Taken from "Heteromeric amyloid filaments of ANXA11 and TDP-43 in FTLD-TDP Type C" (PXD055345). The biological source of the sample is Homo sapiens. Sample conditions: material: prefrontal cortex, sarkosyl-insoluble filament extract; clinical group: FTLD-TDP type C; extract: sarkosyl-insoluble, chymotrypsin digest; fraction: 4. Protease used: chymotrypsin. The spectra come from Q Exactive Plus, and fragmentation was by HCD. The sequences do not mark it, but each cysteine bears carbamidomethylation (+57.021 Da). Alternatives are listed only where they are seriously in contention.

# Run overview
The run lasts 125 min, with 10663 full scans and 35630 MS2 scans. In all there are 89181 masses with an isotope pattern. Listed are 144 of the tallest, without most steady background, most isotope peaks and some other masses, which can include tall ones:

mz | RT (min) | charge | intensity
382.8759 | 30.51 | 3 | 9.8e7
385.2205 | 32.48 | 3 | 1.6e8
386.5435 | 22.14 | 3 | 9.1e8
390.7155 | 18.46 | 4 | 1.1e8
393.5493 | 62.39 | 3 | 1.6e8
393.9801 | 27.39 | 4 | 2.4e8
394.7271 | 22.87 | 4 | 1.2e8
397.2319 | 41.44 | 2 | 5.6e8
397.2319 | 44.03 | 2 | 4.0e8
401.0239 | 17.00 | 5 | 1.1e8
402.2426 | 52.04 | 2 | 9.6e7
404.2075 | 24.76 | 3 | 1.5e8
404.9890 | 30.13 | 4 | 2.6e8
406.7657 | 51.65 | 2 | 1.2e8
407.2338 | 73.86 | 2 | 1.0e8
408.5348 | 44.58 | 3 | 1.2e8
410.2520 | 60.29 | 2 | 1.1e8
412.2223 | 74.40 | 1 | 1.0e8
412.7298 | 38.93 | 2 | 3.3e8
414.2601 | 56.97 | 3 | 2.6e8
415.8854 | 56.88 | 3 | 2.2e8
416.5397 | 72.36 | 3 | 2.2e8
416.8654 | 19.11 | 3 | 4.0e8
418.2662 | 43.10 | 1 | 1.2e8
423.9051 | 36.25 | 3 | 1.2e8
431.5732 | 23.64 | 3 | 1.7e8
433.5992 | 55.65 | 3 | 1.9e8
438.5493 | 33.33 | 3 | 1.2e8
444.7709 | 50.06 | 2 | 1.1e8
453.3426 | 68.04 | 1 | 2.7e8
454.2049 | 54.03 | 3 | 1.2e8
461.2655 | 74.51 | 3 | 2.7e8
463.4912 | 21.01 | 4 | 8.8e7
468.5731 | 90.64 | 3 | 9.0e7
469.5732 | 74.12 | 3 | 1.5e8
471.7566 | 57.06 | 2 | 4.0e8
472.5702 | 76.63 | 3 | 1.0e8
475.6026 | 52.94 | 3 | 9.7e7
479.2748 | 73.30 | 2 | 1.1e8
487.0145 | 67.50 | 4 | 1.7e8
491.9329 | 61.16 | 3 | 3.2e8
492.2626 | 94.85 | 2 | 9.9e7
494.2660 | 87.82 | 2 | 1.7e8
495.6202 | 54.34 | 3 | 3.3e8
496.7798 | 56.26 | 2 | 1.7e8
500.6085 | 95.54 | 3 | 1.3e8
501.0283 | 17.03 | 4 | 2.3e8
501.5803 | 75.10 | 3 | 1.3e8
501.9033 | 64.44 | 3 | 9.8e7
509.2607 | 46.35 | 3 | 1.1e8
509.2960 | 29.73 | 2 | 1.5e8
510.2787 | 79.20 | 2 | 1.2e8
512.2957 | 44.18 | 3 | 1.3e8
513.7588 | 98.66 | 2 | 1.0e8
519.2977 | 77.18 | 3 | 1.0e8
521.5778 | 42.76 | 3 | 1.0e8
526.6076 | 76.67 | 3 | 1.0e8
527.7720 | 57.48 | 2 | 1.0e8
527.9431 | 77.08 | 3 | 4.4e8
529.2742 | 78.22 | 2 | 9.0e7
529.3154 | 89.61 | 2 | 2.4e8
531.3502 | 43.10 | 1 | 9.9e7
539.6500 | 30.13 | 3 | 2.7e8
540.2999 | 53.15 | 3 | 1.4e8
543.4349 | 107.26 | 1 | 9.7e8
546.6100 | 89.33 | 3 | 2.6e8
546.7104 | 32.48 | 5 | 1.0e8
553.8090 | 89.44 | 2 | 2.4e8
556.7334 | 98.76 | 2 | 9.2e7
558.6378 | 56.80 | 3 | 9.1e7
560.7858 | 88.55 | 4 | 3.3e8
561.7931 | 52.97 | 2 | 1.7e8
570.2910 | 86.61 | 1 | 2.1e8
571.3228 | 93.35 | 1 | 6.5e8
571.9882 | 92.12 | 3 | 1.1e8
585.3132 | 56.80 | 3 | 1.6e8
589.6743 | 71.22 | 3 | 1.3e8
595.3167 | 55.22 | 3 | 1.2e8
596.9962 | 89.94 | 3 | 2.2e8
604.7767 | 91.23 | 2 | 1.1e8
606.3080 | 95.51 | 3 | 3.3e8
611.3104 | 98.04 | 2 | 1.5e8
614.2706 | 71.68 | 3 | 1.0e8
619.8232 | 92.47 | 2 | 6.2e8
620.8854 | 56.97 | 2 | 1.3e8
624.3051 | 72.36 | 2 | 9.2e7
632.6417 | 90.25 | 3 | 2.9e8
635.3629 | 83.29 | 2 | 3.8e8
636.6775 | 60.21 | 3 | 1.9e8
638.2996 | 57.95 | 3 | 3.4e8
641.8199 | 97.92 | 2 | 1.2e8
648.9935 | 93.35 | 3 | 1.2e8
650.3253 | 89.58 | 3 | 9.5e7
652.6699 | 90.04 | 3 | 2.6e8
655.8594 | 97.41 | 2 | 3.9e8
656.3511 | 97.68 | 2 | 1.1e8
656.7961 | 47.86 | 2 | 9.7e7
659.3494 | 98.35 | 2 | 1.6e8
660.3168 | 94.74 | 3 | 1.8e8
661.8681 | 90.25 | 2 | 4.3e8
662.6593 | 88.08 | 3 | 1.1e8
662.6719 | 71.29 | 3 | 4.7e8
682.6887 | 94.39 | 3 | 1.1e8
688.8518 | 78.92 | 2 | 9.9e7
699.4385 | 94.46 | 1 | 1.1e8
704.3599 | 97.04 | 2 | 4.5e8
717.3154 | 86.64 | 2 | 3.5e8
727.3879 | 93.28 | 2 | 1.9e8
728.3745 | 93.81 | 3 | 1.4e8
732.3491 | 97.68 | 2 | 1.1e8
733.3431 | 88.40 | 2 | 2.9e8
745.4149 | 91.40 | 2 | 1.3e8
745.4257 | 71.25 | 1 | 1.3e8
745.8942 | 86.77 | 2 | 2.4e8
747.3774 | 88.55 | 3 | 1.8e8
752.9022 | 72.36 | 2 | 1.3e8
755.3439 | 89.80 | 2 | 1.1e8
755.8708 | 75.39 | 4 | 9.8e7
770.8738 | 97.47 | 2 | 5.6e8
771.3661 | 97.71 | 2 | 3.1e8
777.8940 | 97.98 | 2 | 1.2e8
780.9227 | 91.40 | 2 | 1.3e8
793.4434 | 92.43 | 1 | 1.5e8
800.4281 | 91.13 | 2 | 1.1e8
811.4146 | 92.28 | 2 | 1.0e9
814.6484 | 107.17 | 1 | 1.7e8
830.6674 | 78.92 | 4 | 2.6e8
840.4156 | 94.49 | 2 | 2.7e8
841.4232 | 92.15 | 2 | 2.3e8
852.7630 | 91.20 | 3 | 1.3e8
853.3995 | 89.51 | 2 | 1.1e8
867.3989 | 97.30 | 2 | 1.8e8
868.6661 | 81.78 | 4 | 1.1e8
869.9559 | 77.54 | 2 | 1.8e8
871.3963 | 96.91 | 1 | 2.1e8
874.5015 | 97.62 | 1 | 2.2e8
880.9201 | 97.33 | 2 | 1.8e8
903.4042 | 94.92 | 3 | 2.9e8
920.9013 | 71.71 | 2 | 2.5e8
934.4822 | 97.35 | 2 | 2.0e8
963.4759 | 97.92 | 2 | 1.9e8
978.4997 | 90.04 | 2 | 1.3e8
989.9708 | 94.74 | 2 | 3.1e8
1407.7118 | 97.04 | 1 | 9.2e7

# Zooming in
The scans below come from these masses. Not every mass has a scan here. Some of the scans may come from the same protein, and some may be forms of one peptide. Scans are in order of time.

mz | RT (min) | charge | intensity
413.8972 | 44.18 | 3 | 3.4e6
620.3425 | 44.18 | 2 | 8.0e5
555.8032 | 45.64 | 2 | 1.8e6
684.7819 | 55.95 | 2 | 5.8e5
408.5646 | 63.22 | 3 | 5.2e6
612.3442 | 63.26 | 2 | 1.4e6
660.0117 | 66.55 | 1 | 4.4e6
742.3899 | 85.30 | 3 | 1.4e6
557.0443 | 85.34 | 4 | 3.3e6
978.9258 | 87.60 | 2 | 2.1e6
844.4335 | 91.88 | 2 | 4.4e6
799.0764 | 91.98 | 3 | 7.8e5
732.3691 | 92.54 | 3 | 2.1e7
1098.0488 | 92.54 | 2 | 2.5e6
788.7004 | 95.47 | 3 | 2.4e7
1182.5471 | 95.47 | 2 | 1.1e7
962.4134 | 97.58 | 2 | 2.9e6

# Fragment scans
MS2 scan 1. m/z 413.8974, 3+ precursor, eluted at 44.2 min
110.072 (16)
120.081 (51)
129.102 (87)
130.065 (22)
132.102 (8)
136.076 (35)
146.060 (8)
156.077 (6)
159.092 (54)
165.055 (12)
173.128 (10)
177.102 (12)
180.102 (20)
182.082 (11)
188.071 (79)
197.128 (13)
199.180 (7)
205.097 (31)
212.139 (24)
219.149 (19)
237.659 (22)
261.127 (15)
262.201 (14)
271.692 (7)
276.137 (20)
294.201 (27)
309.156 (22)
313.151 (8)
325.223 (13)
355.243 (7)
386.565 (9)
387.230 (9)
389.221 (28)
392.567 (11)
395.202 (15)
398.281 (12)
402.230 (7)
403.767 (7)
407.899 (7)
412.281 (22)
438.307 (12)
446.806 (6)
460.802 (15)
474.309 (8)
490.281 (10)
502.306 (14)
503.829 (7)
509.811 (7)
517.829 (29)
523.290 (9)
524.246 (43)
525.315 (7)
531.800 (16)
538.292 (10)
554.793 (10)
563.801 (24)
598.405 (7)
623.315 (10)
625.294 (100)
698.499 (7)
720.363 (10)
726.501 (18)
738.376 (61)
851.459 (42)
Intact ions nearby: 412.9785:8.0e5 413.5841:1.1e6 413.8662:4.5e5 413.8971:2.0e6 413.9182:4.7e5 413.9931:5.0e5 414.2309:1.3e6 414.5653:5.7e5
Proposed sequence: LM(+15.99)KILTERGY (0.99)
Source protein: Actin, cytoplasmic 2 (ACTG1, P63261) (or a close relative)
What each peak is:
| m/z | ion |
|---|---|
| 136.076 | Imm-Y |
| 182.082 | y1 |
| 197.128 | b2-CH4SO |
| 261.127 | b2 |
| 313.151 | y5++ |
| 325.223 | b3-CH4SO |
| 389.221 | b3 |
| 392.567 | precursor-CH4SO+++ |
| 395.202 | y3 |
| 438.307 | b4-CH4SO |
| 474.309 | a4 |
| 490.281 | y8++ |
| 502.306 | b4 |
| 524.246 | y4 |
| 531.800 | y9-CH4SO++ |
| 554.793 | y9-H2O++ |
| 563.801 | y9++ |
| 625.294 | y5 |
| 720.363 | y6-H2O |
| 738.376 | y6 |
| 851.459 | y7 |

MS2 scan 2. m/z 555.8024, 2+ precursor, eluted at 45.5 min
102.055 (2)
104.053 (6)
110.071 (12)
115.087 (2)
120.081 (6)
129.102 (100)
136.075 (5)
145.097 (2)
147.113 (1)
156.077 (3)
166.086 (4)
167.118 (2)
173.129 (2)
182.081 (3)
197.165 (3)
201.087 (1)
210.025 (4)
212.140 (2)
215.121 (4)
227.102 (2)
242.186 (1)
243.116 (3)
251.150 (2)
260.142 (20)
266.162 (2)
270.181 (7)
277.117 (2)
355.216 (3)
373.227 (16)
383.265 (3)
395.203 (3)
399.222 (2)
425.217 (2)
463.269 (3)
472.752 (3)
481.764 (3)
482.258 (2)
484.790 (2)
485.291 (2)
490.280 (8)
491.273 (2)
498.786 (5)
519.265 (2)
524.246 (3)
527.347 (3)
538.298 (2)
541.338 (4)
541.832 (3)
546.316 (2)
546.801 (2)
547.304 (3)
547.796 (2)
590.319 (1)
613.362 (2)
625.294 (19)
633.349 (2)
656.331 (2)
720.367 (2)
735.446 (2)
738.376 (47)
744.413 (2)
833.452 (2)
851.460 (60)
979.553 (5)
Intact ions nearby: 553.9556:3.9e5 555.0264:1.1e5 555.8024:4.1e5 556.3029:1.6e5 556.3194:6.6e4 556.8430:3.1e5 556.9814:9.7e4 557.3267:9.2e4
Relative to scan 1, this peptide measures about 129.08 Da lighter. Shared peaks include that scan's y1, y3, y4, y5, y6, y7 and y8++. Moved by the same mass: that scan's b3 to 260.142 (b2 here), b4 to 373.227 (b3 here).
Proposed sequence: MKILTERGY (0.99)
Source protein: Actin, cytoplasmic 2 (ACTG1, P63261) (or a close relative)
What each peak is:
| m/z | ion |
|---|---|
| 102.055 | Imm-E |
| 104.053 | Imm-M |
| 136.075 | Imm-Y |
| 182.081 | y1 |
| 242.186 | internal KI |
| 243.116 | b2-NH3 |
| 260.142 | b2 |
| 355.216 | b3-H2O |
| 373.227 | b3 |
| 395.203 | y3 |
| 481.764 | y8-NH3++ |
| 490.280 | y8++ |
| 524.246 | y4 |
| 546.801 | precursor-H2O++ |
| 625.294 | y5 |
| 720.367 | y6-H2O |
| 738.376 | y6 |
| 833.452 | y7-H2O |
| 851.460 | y7 |
| 979.553 | y8 |

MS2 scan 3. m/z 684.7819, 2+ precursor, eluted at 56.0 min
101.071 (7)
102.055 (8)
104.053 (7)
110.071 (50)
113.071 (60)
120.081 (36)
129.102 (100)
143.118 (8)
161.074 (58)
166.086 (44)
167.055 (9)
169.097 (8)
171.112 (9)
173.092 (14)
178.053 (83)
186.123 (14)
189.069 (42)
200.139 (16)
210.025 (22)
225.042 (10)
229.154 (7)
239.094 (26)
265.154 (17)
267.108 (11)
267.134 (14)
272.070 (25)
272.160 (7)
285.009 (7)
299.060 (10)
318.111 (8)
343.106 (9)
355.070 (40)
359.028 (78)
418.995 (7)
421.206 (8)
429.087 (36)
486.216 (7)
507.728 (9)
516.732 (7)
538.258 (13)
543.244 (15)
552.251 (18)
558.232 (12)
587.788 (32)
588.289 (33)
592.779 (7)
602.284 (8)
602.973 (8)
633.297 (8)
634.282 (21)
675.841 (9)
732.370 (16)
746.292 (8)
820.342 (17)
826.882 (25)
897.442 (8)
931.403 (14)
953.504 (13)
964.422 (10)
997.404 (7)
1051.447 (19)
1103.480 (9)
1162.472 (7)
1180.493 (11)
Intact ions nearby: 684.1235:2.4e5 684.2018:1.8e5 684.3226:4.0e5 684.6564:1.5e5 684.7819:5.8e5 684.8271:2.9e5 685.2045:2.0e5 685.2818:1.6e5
Proposed sequence: GMESCGIHETTF (0.99)
Source protein: Actin, cytoplasmic 2 (ACTG1, P63261) (or a close relative)
What each peak is:
| m/z | ion |
|---|---|
| 102.055 | Imm-E |
| 104.053 | Imm-M |
| 110.071 | Imm-H |
| 120.081 | Imm-F |
| 161.074 | a2 |
| 166.086 | y1 |
| 189.069 | b2 |
| 267.134 | y2 |
| 318.111 | b3 |
| 634.282 | y5 |
| 964.422 | y8 |
| 1051.447 | y9 |
| 1162.472 | y10-H2O |
| 1180.493 | y10 |

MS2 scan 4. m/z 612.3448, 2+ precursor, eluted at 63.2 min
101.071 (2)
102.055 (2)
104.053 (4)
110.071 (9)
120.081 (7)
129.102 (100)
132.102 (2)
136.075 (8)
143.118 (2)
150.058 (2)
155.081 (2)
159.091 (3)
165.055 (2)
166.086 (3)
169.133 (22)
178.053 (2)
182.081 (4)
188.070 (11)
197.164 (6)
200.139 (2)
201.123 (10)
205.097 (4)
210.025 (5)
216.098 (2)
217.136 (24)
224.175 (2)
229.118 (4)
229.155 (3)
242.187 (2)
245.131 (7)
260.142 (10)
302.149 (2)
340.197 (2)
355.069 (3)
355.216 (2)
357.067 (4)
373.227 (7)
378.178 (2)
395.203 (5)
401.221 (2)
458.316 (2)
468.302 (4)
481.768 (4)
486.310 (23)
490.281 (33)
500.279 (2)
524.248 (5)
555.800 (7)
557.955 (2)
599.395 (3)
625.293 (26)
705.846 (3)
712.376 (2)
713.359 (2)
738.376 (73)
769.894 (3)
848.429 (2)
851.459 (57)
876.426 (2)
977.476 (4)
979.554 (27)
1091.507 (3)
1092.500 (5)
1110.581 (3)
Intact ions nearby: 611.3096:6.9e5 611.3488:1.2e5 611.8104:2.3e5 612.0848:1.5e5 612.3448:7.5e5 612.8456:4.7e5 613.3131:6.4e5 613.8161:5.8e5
Against scan 1, the neutral mass is about 16.00 Da lighter. Recurring here: scan 1's y1, y3, y4, y5, y6, y7 and y8++. Shifted by that mass, divided by the ion's charge: that scan's b2 to 245.131, b3 to 373.227, b4 to 486.310, y9++ to 555.800.
Proposed sequence: LMKILTERGY (0.99)
Source protein: Actin, cytoplasmic 2 (ACTG1, P63261) (or a close relative)
What each peak is:
| m/z | ion |
|---|---|
| 102.055 | Imm-E |
| 104.053 | Imm-M |
| 136.075 | Imm-Y |
| 182.081 | y1 |
| 217.136 | a2 |
| 242.187 | internal KI |
| 245.131 | b2 |
| 260.142 | internal MK |
| 355.216 | b3-H2O |
| 373.227 | b3 |
| 378.178 | y3-NH3 |
| 395.203 | y3 |
| 458.316 | a4 |
| 468.302 | b4-H2O |
| 481.768 | y8-NH3++ |
| 486.310 | b4 |
| 490.281 | y8++ |
| 500.279 | internal LTER |
| 524.248 | y4 |
| 555.800 | y9++ |
| 599.395 | b5 |
| 625.293 | y5 |
| 738.376 | y6 |
| 851.459 | y7 |
| 979.554 | y8 |

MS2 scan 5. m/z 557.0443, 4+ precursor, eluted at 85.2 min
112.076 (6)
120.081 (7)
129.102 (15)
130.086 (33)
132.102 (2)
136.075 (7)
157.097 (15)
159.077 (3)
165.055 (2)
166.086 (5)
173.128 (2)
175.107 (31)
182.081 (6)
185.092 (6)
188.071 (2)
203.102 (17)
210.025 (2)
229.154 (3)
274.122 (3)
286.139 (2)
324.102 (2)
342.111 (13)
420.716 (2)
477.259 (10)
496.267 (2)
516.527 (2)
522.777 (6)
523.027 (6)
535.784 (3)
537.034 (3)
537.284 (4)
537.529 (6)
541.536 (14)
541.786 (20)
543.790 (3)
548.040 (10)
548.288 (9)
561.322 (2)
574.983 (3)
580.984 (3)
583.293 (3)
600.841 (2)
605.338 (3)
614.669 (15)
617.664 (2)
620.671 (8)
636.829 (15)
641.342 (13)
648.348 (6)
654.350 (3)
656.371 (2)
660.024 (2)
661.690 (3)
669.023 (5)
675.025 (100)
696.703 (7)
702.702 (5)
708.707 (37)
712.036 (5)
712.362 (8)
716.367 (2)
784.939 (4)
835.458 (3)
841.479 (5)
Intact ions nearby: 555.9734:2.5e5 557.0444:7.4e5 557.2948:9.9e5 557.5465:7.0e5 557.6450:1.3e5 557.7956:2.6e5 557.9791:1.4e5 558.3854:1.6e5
Proposed sequence: TTTAEREIVRDIKEKLCY (0.99)
Source protein: Actin, cytoplasmic 2 (ACTG1, P63261) (or a close relative)
What each peak is:
| m/z | ion |
|---|---|
| 136.075 | Imm-Y |
| 175.107 | a2 |
| 182.081 | y1 |
| 185.092 | b2-H2O |
| 203.102 | b2 |
| 274.122 | internal LC |
| 286.139 | b3-H2O |
| 324.102 | y2-H2O |
| 342.111 | y2 |
| 420.716 | y6++ |
| 477.259 | y7++ |
| 583.293 | y4 |
| 617.664 | y14+++ |
| 636.829 | b11++ |
| 641.342 | y15+++ |
| 675.025 | y16+++ |
| 708.707 | y17+++ |

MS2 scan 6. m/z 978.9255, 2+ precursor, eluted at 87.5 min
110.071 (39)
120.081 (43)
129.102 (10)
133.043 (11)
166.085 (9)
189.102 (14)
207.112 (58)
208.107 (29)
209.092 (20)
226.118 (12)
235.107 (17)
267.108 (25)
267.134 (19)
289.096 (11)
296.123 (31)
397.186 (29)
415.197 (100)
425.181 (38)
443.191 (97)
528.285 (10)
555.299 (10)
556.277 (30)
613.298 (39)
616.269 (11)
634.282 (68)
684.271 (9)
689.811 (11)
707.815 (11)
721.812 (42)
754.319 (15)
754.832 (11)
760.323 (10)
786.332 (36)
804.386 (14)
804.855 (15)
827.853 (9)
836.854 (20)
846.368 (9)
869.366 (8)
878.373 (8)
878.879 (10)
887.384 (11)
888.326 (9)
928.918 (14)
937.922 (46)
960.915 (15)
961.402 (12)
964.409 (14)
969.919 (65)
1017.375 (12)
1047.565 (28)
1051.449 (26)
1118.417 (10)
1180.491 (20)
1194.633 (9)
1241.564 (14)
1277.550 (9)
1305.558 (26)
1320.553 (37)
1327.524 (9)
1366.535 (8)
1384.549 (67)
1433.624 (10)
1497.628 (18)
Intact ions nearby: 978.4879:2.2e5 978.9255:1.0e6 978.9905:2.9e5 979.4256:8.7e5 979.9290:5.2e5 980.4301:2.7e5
Relative to scan 3, the neutral mass is about 588.29 Da heavier. The peaks in common include that scan's y1, y2, y5, y8, y9 and y10.
Proposed sequence: QPSFLGM(+15.99)ESCGIHETTF (0.99)
Source protein: Actin, cytoplasmic 2 (ACTG1, P63261) (or a close relative)
What each peak is:
| m/z | ion |
|---|---|
| 110.071 | Imm-H |
| 120.081 | Imm-F |
| 133.043 | Imm-C(cam) |
| 166.085 | y1 |
| 207.112 | internal SF-CO |
| 208.107 | b2-H2O |
| 209.092 | b2-NH3 |
| 226.118 | b2 |
| 235.107 | internal SF |
| 267.108 | internal HE |
| 267.134 | y2 |
| 296.123 | b3-NH3 |
| 443.191 | b4-NH3 |
| 556.277 | b5-NH3 |
| 613.298 | b6-NH3 |
| 616.269 | y5-H2O |
| 634.282 | y5 |
| 721.812 | b13-H2O++ |
| 760.323 | b7-NH3 |
| 786.332 | b14-H2O++ |
| 804.386 | y7 |
| 836.854 | b15-H2O++ |
| 887.384 | b16-H2O++ |
| 964.409 | y8 |
| 969.919 | precursor-H2O++ |
| 1051.449 | y9 |
| 1180.491 | y10 |
| 1305.558 | b12-H2O |
| 1320.553 | y12-CH4SO |
| 1327.524 | y11 |
| 1366.535 | y12-H2O |
| 1384.549 | y12 |
| 1433.624 | y13-CH4SO |
| 1497.628 | y13 |

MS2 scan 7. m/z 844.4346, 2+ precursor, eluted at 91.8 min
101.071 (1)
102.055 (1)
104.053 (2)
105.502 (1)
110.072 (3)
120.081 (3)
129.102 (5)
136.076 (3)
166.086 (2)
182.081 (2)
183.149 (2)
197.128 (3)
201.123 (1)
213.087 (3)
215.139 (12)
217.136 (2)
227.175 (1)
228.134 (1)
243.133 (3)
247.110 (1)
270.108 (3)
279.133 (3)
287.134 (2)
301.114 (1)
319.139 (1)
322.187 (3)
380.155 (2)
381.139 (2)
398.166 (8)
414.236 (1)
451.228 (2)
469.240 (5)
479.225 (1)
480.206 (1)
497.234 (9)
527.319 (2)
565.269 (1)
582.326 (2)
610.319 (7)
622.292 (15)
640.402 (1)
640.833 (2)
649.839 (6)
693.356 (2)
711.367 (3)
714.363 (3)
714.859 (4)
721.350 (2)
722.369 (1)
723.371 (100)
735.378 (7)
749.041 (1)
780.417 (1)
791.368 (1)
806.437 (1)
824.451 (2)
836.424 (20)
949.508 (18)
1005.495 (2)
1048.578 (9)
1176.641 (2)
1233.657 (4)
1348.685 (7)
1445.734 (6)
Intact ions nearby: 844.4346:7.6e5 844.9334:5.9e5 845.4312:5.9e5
Proposed sequence: ELPDGQVITIGNERF (0.99)
Source protein: Actin, cytoplasmic 2 (ACTG1, P63261) (or a close relative)
What each peak is:
| m/z | ion |
|---|---|
| 101.071 | Imm-Q |
| 102.055 | a1 |
| 120.081 | Imm-F |
| 166.086 | y1 |
| 213.087 | internal PD |
| 215.139 | a2 |
| 228.134 | internal QV |
| 243.133 | b2 |
| 270.108 | internal PDG |
| 301.114 | internal DGQ |
| 322.187 | y2 |
| 398.166 | internal PDGQ |
| 451.228 | y3 |
| 497.234 | internal PDGQV |
| 565.269 | y4 |
| 610.319 | internal PDGQVI |
| 622.292 | y5 |
| 714.363 | y13-H2O++ |
| 714.859 | y13-NH3++ |
| 721.350 | b7-H2O |
| 723.371 | y13++ |
| 735.378 | y6 |
| 836.424 | y7 |
| 949.508 | y8 |
| 1048.578 | y9 |
| 1176.641 | y10 |
| 1233.657 | y11 |
| 1348.685 | y12 |
| 1445.734 | y13 |

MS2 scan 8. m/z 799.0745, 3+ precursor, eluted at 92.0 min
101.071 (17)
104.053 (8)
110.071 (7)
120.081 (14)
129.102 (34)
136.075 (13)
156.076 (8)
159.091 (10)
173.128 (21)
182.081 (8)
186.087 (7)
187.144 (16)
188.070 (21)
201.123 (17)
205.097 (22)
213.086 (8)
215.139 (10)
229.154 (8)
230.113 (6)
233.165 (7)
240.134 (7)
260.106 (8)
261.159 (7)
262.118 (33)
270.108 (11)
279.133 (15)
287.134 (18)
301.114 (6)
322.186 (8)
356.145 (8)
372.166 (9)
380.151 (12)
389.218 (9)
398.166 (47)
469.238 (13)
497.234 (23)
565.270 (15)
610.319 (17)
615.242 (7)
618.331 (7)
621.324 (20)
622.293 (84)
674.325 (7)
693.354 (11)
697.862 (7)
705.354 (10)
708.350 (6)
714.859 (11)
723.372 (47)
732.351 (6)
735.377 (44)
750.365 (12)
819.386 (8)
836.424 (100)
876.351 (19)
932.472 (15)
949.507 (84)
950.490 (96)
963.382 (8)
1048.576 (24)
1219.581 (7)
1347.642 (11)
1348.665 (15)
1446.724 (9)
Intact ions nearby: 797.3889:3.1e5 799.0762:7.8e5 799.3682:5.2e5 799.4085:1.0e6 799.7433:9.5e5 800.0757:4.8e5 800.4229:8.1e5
Compared with scan 7, the neutral mass is about 707.35 Da heavier. The peaks in common include that scan's y2, y4, y5, y6, y7, y8, y9 and y13++. Moved by the same mass: scan 7's b2 to 950.490 (b8 here).
Proposed sequence: SLEKSYELPDGQVITIGNERF (0.98)
Source protein: Actin, cytoplasmic 2 (ACTG1, P63261) (or a close relative)
What each peak is:
| m/z | ion |
|---|---|
| 101.071 | Imm-Q |
| 120.081 | Imm-F |
| 136.075 | Imm-Y |
| 173.128 | a2 |
| 186.087 | internal GQ |
| 187.144 | internal IT-CO |
| 201.123 | b2 |
| 213.086 | internal PD |
| 215.139 | internal IT |
| 270.108 | internal PDG |
| 301.114 | internal DGQ |
| 322.186 | y2 |
| 398.166 | internal PDGQ |
| 497.234 | internal PDGQV |
| 565.270 | y4 |
| 610.319 | internal PDGQVI |
| 622.293 | y5 |
| 674.325 | b12++ |
| 708.350 | b6 |
| 714.859 | b13-H2O++ |
| 723.372 | y13++ |
| 735.377 | y6 |
| 819.386 | b7-H2O |
| 836.424 | y7 |
| 932.472 | b8-H2O |
| 949.507 | y8 |
| 950.490 | b8 |
| 1048.576 | y9 |
| 1219.581 | b11 |
| 1347.642 | b12 |
| 1446.724 | b13 |

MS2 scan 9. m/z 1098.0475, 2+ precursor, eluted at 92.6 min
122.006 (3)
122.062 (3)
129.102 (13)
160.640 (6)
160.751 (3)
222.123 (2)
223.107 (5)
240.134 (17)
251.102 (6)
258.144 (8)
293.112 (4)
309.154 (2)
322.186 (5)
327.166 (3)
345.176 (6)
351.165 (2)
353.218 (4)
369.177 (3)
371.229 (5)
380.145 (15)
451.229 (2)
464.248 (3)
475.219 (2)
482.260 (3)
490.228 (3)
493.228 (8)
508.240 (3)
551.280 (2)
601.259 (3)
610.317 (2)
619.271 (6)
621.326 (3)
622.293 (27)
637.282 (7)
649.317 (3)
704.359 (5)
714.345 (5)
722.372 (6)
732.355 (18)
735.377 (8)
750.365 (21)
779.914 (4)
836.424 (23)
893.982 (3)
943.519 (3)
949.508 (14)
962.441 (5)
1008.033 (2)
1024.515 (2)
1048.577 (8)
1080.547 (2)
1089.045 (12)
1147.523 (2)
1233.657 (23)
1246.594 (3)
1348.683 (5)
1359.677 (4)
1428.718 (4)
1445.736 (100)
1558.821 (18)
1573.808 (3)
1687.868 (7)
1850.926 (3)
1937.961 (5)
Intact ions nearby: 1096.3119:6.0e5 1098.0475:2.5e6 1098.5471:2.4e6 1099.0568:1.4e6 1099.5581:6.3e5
Relative to scan 8, this peptide measures about 200.12 Da lighter. Shared peaks include that scan's y2, y5, y6, y7, y8 and y9. Moved by the same mass: scan 8's b6 to 508.240 (b4 here), b8 to 750.365 (b6 here), b12 to 1147.523 (b10 here), b13 to 1246.594 (b11 here).
Proposed sequence: EKSYELPDGQVITIGNERF (0.99)
Source protein: Actin, cytoplasmic 2 (ACTG1, P63261) (or a close relative)
What each peak is:
| m/z | ion |
|---|---|
| 223.107 | internal SY-CO |
| 240.134 | b2-H2O |
| 251.102 | internal SY |
| 258.144 | b2 |
| 293.112 | internal YE |
| 322.186 | y2 |
| 327.166 | b3-H2O |
| 345.176 | b3 |
| 380.145 | internal SYE |
| 451.229 | y3 |
| 490.228 | b4-H2O |
| 493.228 | internal SYEL |
| 508.240 | b4 |
| 610.317 | internal PDGQVI |
| 619.271 | b5-H2O |
| 622.293 | y5 |
| 637.282 | b5 |
| 722.372 | a6 |
| 732.355 | b6-H2O |
| 735.377 | y6 |
| 750.365 | b6 |
| 779.914 | y14++ |
| 836.424 | y7 |
| 949.508 | y8 |
| 962.441 | b8 |
| 1048.577 | y9 |
| 1089.045 | precursor-H2O++ |
| 1147.523 | b10 |
| 1233.657 | y11 |
| 1246.594 | b11 |
| 1348.683 | y12 |
| 1359.677 | b12 |
| 1428.718 | y13-NH3 |
| 1445.736 | y13 |
| 1558.821 | y14 |
| 1573.808 | b14 |
| 1687.868 | y15 |
| 1850.926 | y16 |
| 1937.961 | y17 |

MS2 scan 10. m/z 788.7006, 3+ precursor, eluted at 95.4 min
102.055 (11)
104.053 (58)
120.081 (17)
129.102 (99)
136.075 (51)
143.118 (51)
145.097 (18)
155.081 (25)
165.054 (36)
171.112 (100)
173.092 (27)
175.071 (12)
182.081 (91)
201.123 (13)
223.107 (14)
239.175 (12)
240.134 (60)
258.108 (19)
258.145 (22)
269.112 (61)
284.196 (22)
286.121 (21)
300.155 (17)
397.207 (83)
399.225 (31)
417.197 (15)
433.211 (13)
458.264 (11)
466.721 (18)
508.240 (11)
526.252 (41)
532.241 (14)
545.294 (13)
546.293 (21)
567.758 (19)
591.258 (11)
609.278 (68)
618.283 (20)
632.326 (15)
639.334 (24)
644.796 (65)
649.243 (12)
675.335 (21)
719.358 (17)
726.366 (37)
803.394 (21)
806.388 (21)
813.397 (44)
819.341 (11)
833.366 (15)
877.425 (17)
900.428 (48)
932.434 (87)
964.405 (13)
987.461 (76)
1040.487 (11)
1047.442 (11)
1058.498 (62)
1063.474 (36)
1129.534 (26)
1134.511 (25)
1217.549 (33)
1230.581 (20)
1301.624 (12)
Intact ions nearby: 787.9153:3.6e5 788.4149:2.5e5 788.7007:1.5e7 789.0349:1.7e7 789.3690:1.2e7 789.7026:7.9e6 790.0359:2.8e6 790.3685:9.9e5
Proposed sequence: VALDFEQEMATAASSSSLEKSY (0.99)
Source protein: Actin, cytoplasmic 2 (ACTG1, P63261) (or a close relative)
What each peak is:
| m/z | ion |
|---|---|
| 102.055 | Imm-E |
| 104.053 | Imm-M |
| 120.081 | Imm-F |
| 136.075 | Imm-Y |
| 143.118 | a2 |
| 145.097 | internal AT-CO |
| 155.081 | internal AT-H2O |
| 171.112 | b2 |
| 173.092 | internal AT |
| 175.071 | internal SS |
| 182.081 | y1 |
| 201.123 | internal SL |
| 240.134 | internal EK-H2O |
| 258.108 | internal EQ |
| 258.145 | internal EK |
| 269.112 | y2 |
| 284.196 | b3 |
| 300.155 | internal ALD |
| 397.207 | y3 |
| 399.225 | b4 |
| 417.197 | internal SSLE |
| 508.240 | y4-H2O |
| 526.252 | y4 |
| 546.293 | b5 |
| 639.334 | y5 |
| 675.335 | b6 |
| 726.366 | y6 |
| 803.394 | b7 |
| 813.397 | y7 |
| 900.428 | y8 |
| 932.434 | b8 |
| 987.461 | y9 |
| 1040.487 | y10-H2O |
| 1058.498 | y10 |
| 1063.474 | b9 |
| 1129.534 | y11 |
| 1134.511 | b10 |
| 1217.549 | b11-H2O |
| 1230.581 | y12 |
| 1301.624 | y13 |

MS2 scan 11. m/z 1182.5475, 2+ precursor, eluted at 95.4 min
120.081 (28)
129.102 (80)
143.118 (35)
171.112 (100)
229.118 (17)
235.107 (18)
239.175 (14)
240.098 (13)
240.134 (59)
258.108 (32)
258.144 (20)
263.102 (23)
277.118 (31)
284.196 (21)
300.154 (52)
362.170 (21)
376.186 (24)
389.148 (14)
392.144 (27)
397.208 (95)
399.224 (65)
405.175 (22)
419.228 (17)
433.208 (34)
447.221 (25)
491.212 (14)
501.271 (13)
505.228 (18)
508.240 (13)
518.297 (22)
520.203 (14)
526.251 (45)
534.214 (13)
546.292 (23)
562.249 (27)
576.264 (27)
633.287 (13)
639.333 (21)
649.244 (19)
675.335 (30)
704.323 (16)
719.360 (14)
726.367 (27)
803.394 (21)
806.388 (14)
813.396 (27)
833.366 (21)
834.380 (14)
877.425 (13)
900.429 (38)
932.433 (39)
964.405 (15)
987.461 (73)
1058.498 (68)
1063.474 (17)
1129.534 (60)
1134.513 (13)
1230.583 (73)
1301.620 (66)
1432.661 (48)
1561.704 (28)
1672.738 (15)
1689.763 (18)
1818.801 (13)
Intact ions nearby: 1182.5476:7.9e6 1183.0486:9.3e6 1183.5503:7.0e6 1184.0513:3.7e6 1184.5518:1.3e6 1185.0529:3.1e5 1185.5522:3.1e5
The same neutral mass as scan 10, at another charge and at about the same time. Shared peaks include that scan's y6, y7, y8, y9, y10, y11, y12 and y13.
Proposed sequence: VALDFEQEMATAASSSSLEKSY (0.99)
Source protein: Actin, cytoplasmic 2 (ACTG1, P63261) (or a close relative)
What each peak is:
| m/z | ion |
|---|---|
| 120.081 | Imm-F |
| 143.118 | a2 |
| 171.112 | b2 |
| 229.118 | internal LD |
| 235.107 | internal DF-CO |
| 240.098 | internal EQ-H2O |
| 240.134 | internal EK-H2O |
| 258.108 | internal EQ |
| 258.144 | internal EK |
| 263.102 | internal DF |
| 277.118 | internal FE |
| 284.196 | b3 |
| 300.154 | internal ALD |
| 376.186 | internal LDF |
| 389.148 | internal QEM |
| 392.144 | internal DFE |
| 397.208 | y3 |
| 399.224 | b4 |
| 405.175 | internal FEQ |
| 447.221 | internal ALDF |
| 505.228 | internal LDFE |
| 508.240 | y4-H2O |
| 518.297 | a5 |
| 520.203 | internal DFEQ |
| 526.251 | y4 |
| 546.292 | b5 |
| 639.333 | y5 |
| 675.335 | b6 |
| 726.367 | y6 |
| 803.394 | b7 |
| 813.396 | y7 |
| 900.429 | y8 |
| 932.433 | b8 |
| 987.461 | y9 |
| 1058.498 | y10 |
| 1063.474 | b9 |
| 1129.534 | y11 |
| 1134.513 | b10 |
| 1230.583 | y12 |
| 1301.620 | y13 |
| 1432.661 | y14 |
| 1561.704 | y15 |
| 1672.738 | y16-NH3 |
| 1689.763 | y16 |
| 1818.801 | y17 |

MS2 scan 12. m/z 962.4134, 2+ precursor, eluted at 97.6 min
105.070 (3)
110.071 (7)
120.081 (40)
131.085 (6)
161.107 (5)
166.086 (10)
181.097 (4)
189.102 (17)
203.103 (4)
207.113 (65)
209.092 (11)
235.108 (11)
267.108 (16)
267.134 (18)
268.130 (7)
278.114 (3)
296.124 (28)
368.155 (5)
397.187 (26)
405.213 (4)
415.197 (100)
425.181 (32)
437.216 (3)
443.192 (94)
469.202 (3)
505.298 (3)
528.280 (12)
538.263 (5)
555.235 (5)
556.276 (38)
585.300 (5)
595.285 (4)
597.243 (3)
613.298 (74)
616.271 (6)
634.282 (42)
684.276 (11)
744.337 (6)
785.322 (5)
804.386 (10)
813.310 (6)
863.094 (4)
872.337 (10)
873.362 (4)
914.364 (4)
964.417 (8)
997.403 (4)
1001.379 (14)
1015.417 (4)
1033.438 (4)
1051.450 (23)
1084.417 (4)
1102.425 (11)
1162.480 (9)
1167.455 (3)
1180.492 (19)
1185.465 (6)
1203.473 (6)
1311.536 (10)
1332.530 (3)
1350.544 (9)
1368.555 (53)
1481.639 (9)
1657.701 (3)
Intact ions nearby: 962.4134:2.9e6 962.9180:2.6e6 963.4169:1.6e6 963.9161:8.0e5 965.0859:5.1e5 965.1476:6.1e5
Compared with scan 6, the neutral mass is about 33.02 Da lighter. Recurring here: scan 6's y1, y2, y5, y7, y8, y9 and y10.
Proposed sequence: (-17.03)-QPSFLGMESCGIHETTF (0.99)
Source protein: Actin, cytoplasmic 2 (ACTG1, P63261) (or a close relative)
What each peak is:
| m/z | ion |
|---|---|
| 110.071 | Imm-H |
| 120.081 | Imm-F |
| 166.086 | y1 |
| 181.097 | a2 |
| 203.103 | internal TT |
| 207.113 | internal SF-CO |
| 209.092 | b2 |
| 235.108 | internal SF |
| 267.108 | internal HE |
| 267.134 | y2 |
| 268.130 | a3 |
| 278.114 | b3-H2O |
| 296.124 | b3 |
| 368.155 | internal HET |
| 405.213 | internal SFLG |
| 415.197 | a4 |
| 425.181 | b4-H2O |
| 437.216 | internal GIHE |
| 443.192 | b4 |
| 469.202 | internal HETT |
| 528.280 | a5 |
| 538.263 | b5-H2O |
| 556.276 | b5 |
| 585.300 | a6 |
| 595.285 | b6-H2O |
| 613.298 | b6 |
| 616.271 | y5-H2O |
| 634.282 | y5 |
| 744.337 | b7 |
| 804.386 | y7 |
| 964.417 | y8 |
| 1033.438 | y9-H2O |
| 1051.450 | y9 |
| 1102.425 | b10-H2O |
| 1162.480 | y10-H2O |
| 1180.492 | y10 |
| 1311.536 | y11 |
| 1350.544 | y12-H2O |
| 1368.555 | y12 |
| 1481.639 | y13 |
| 1657.701 | b15 |

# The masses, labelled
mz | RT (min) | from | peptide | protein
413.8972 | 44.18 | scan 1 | LM(+15.99)KILTERGY | ACTG1 (or a close relative)
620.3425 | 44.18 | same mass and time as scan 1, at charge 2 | LM(+15.99)KILTERGY | ACTG1 (or a close relative)
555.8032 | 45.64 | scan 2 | MKILTERGY | ACTG1 (or a close relative)
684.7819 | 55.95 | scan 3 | GMESCGIHETTF | ACTG1 (or a close relative)
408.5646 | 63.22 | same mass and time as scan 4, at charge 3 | LMKILTERGY | ACTG1 (or a close relative)
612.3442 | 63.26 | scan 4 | LMKILTERGY | ACTG1 (or a close relative)
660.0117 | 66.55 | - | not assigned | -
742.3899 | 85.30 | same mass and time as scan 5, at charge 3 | TTTAEREIVRDIKEKLCY | ACTG1 (or a close relative)
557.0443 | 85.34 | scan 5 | TTTAEREIVRDIKEKLCY | ACTG1 (or a close relative)
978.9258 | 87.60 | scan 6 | QPSFLGM(+15.99)ESCGIHETTF | ACTG1 (or a close relative)
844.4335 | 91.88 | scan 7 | ELPDGQVITIGNERF | ACTG1 (or a close relative)
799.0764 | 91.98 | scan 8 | SLEKSYELPDGQVITIGNERF | ACTG1 (or a close relative)
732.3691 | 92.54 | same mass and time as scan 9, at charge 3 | EKSYELPDGQVITIGNERF | ACTG1 (or a close relative)
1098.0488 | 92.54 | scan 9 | EKSYELPDGQVITIGNERF | ACTG1 (or a close relative)
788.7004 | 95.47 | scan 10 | VALDFEQEMATAASSSSLEKSY | ACTG1 (or a close relative)
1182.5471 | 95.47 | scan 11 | VALDFEQEMATAASSSSLEKSY | ACTG1 (or a close relative)
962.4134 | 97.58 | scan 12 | (-17.03)-QPSFLGMESCGIHETTF | ACTG1 (or a close relative)

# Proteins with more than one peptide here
- Scans 1, 2, 3, 4, 5, 6, 7, 8, 9, 10, 11 and 12: 9 peptides of Actin, cytoplasmic 2 (ACTG1, P63261). These scans cover residues 189-198, 201-255 and 263-279 of its 375 residues. Each could also come from a close relative.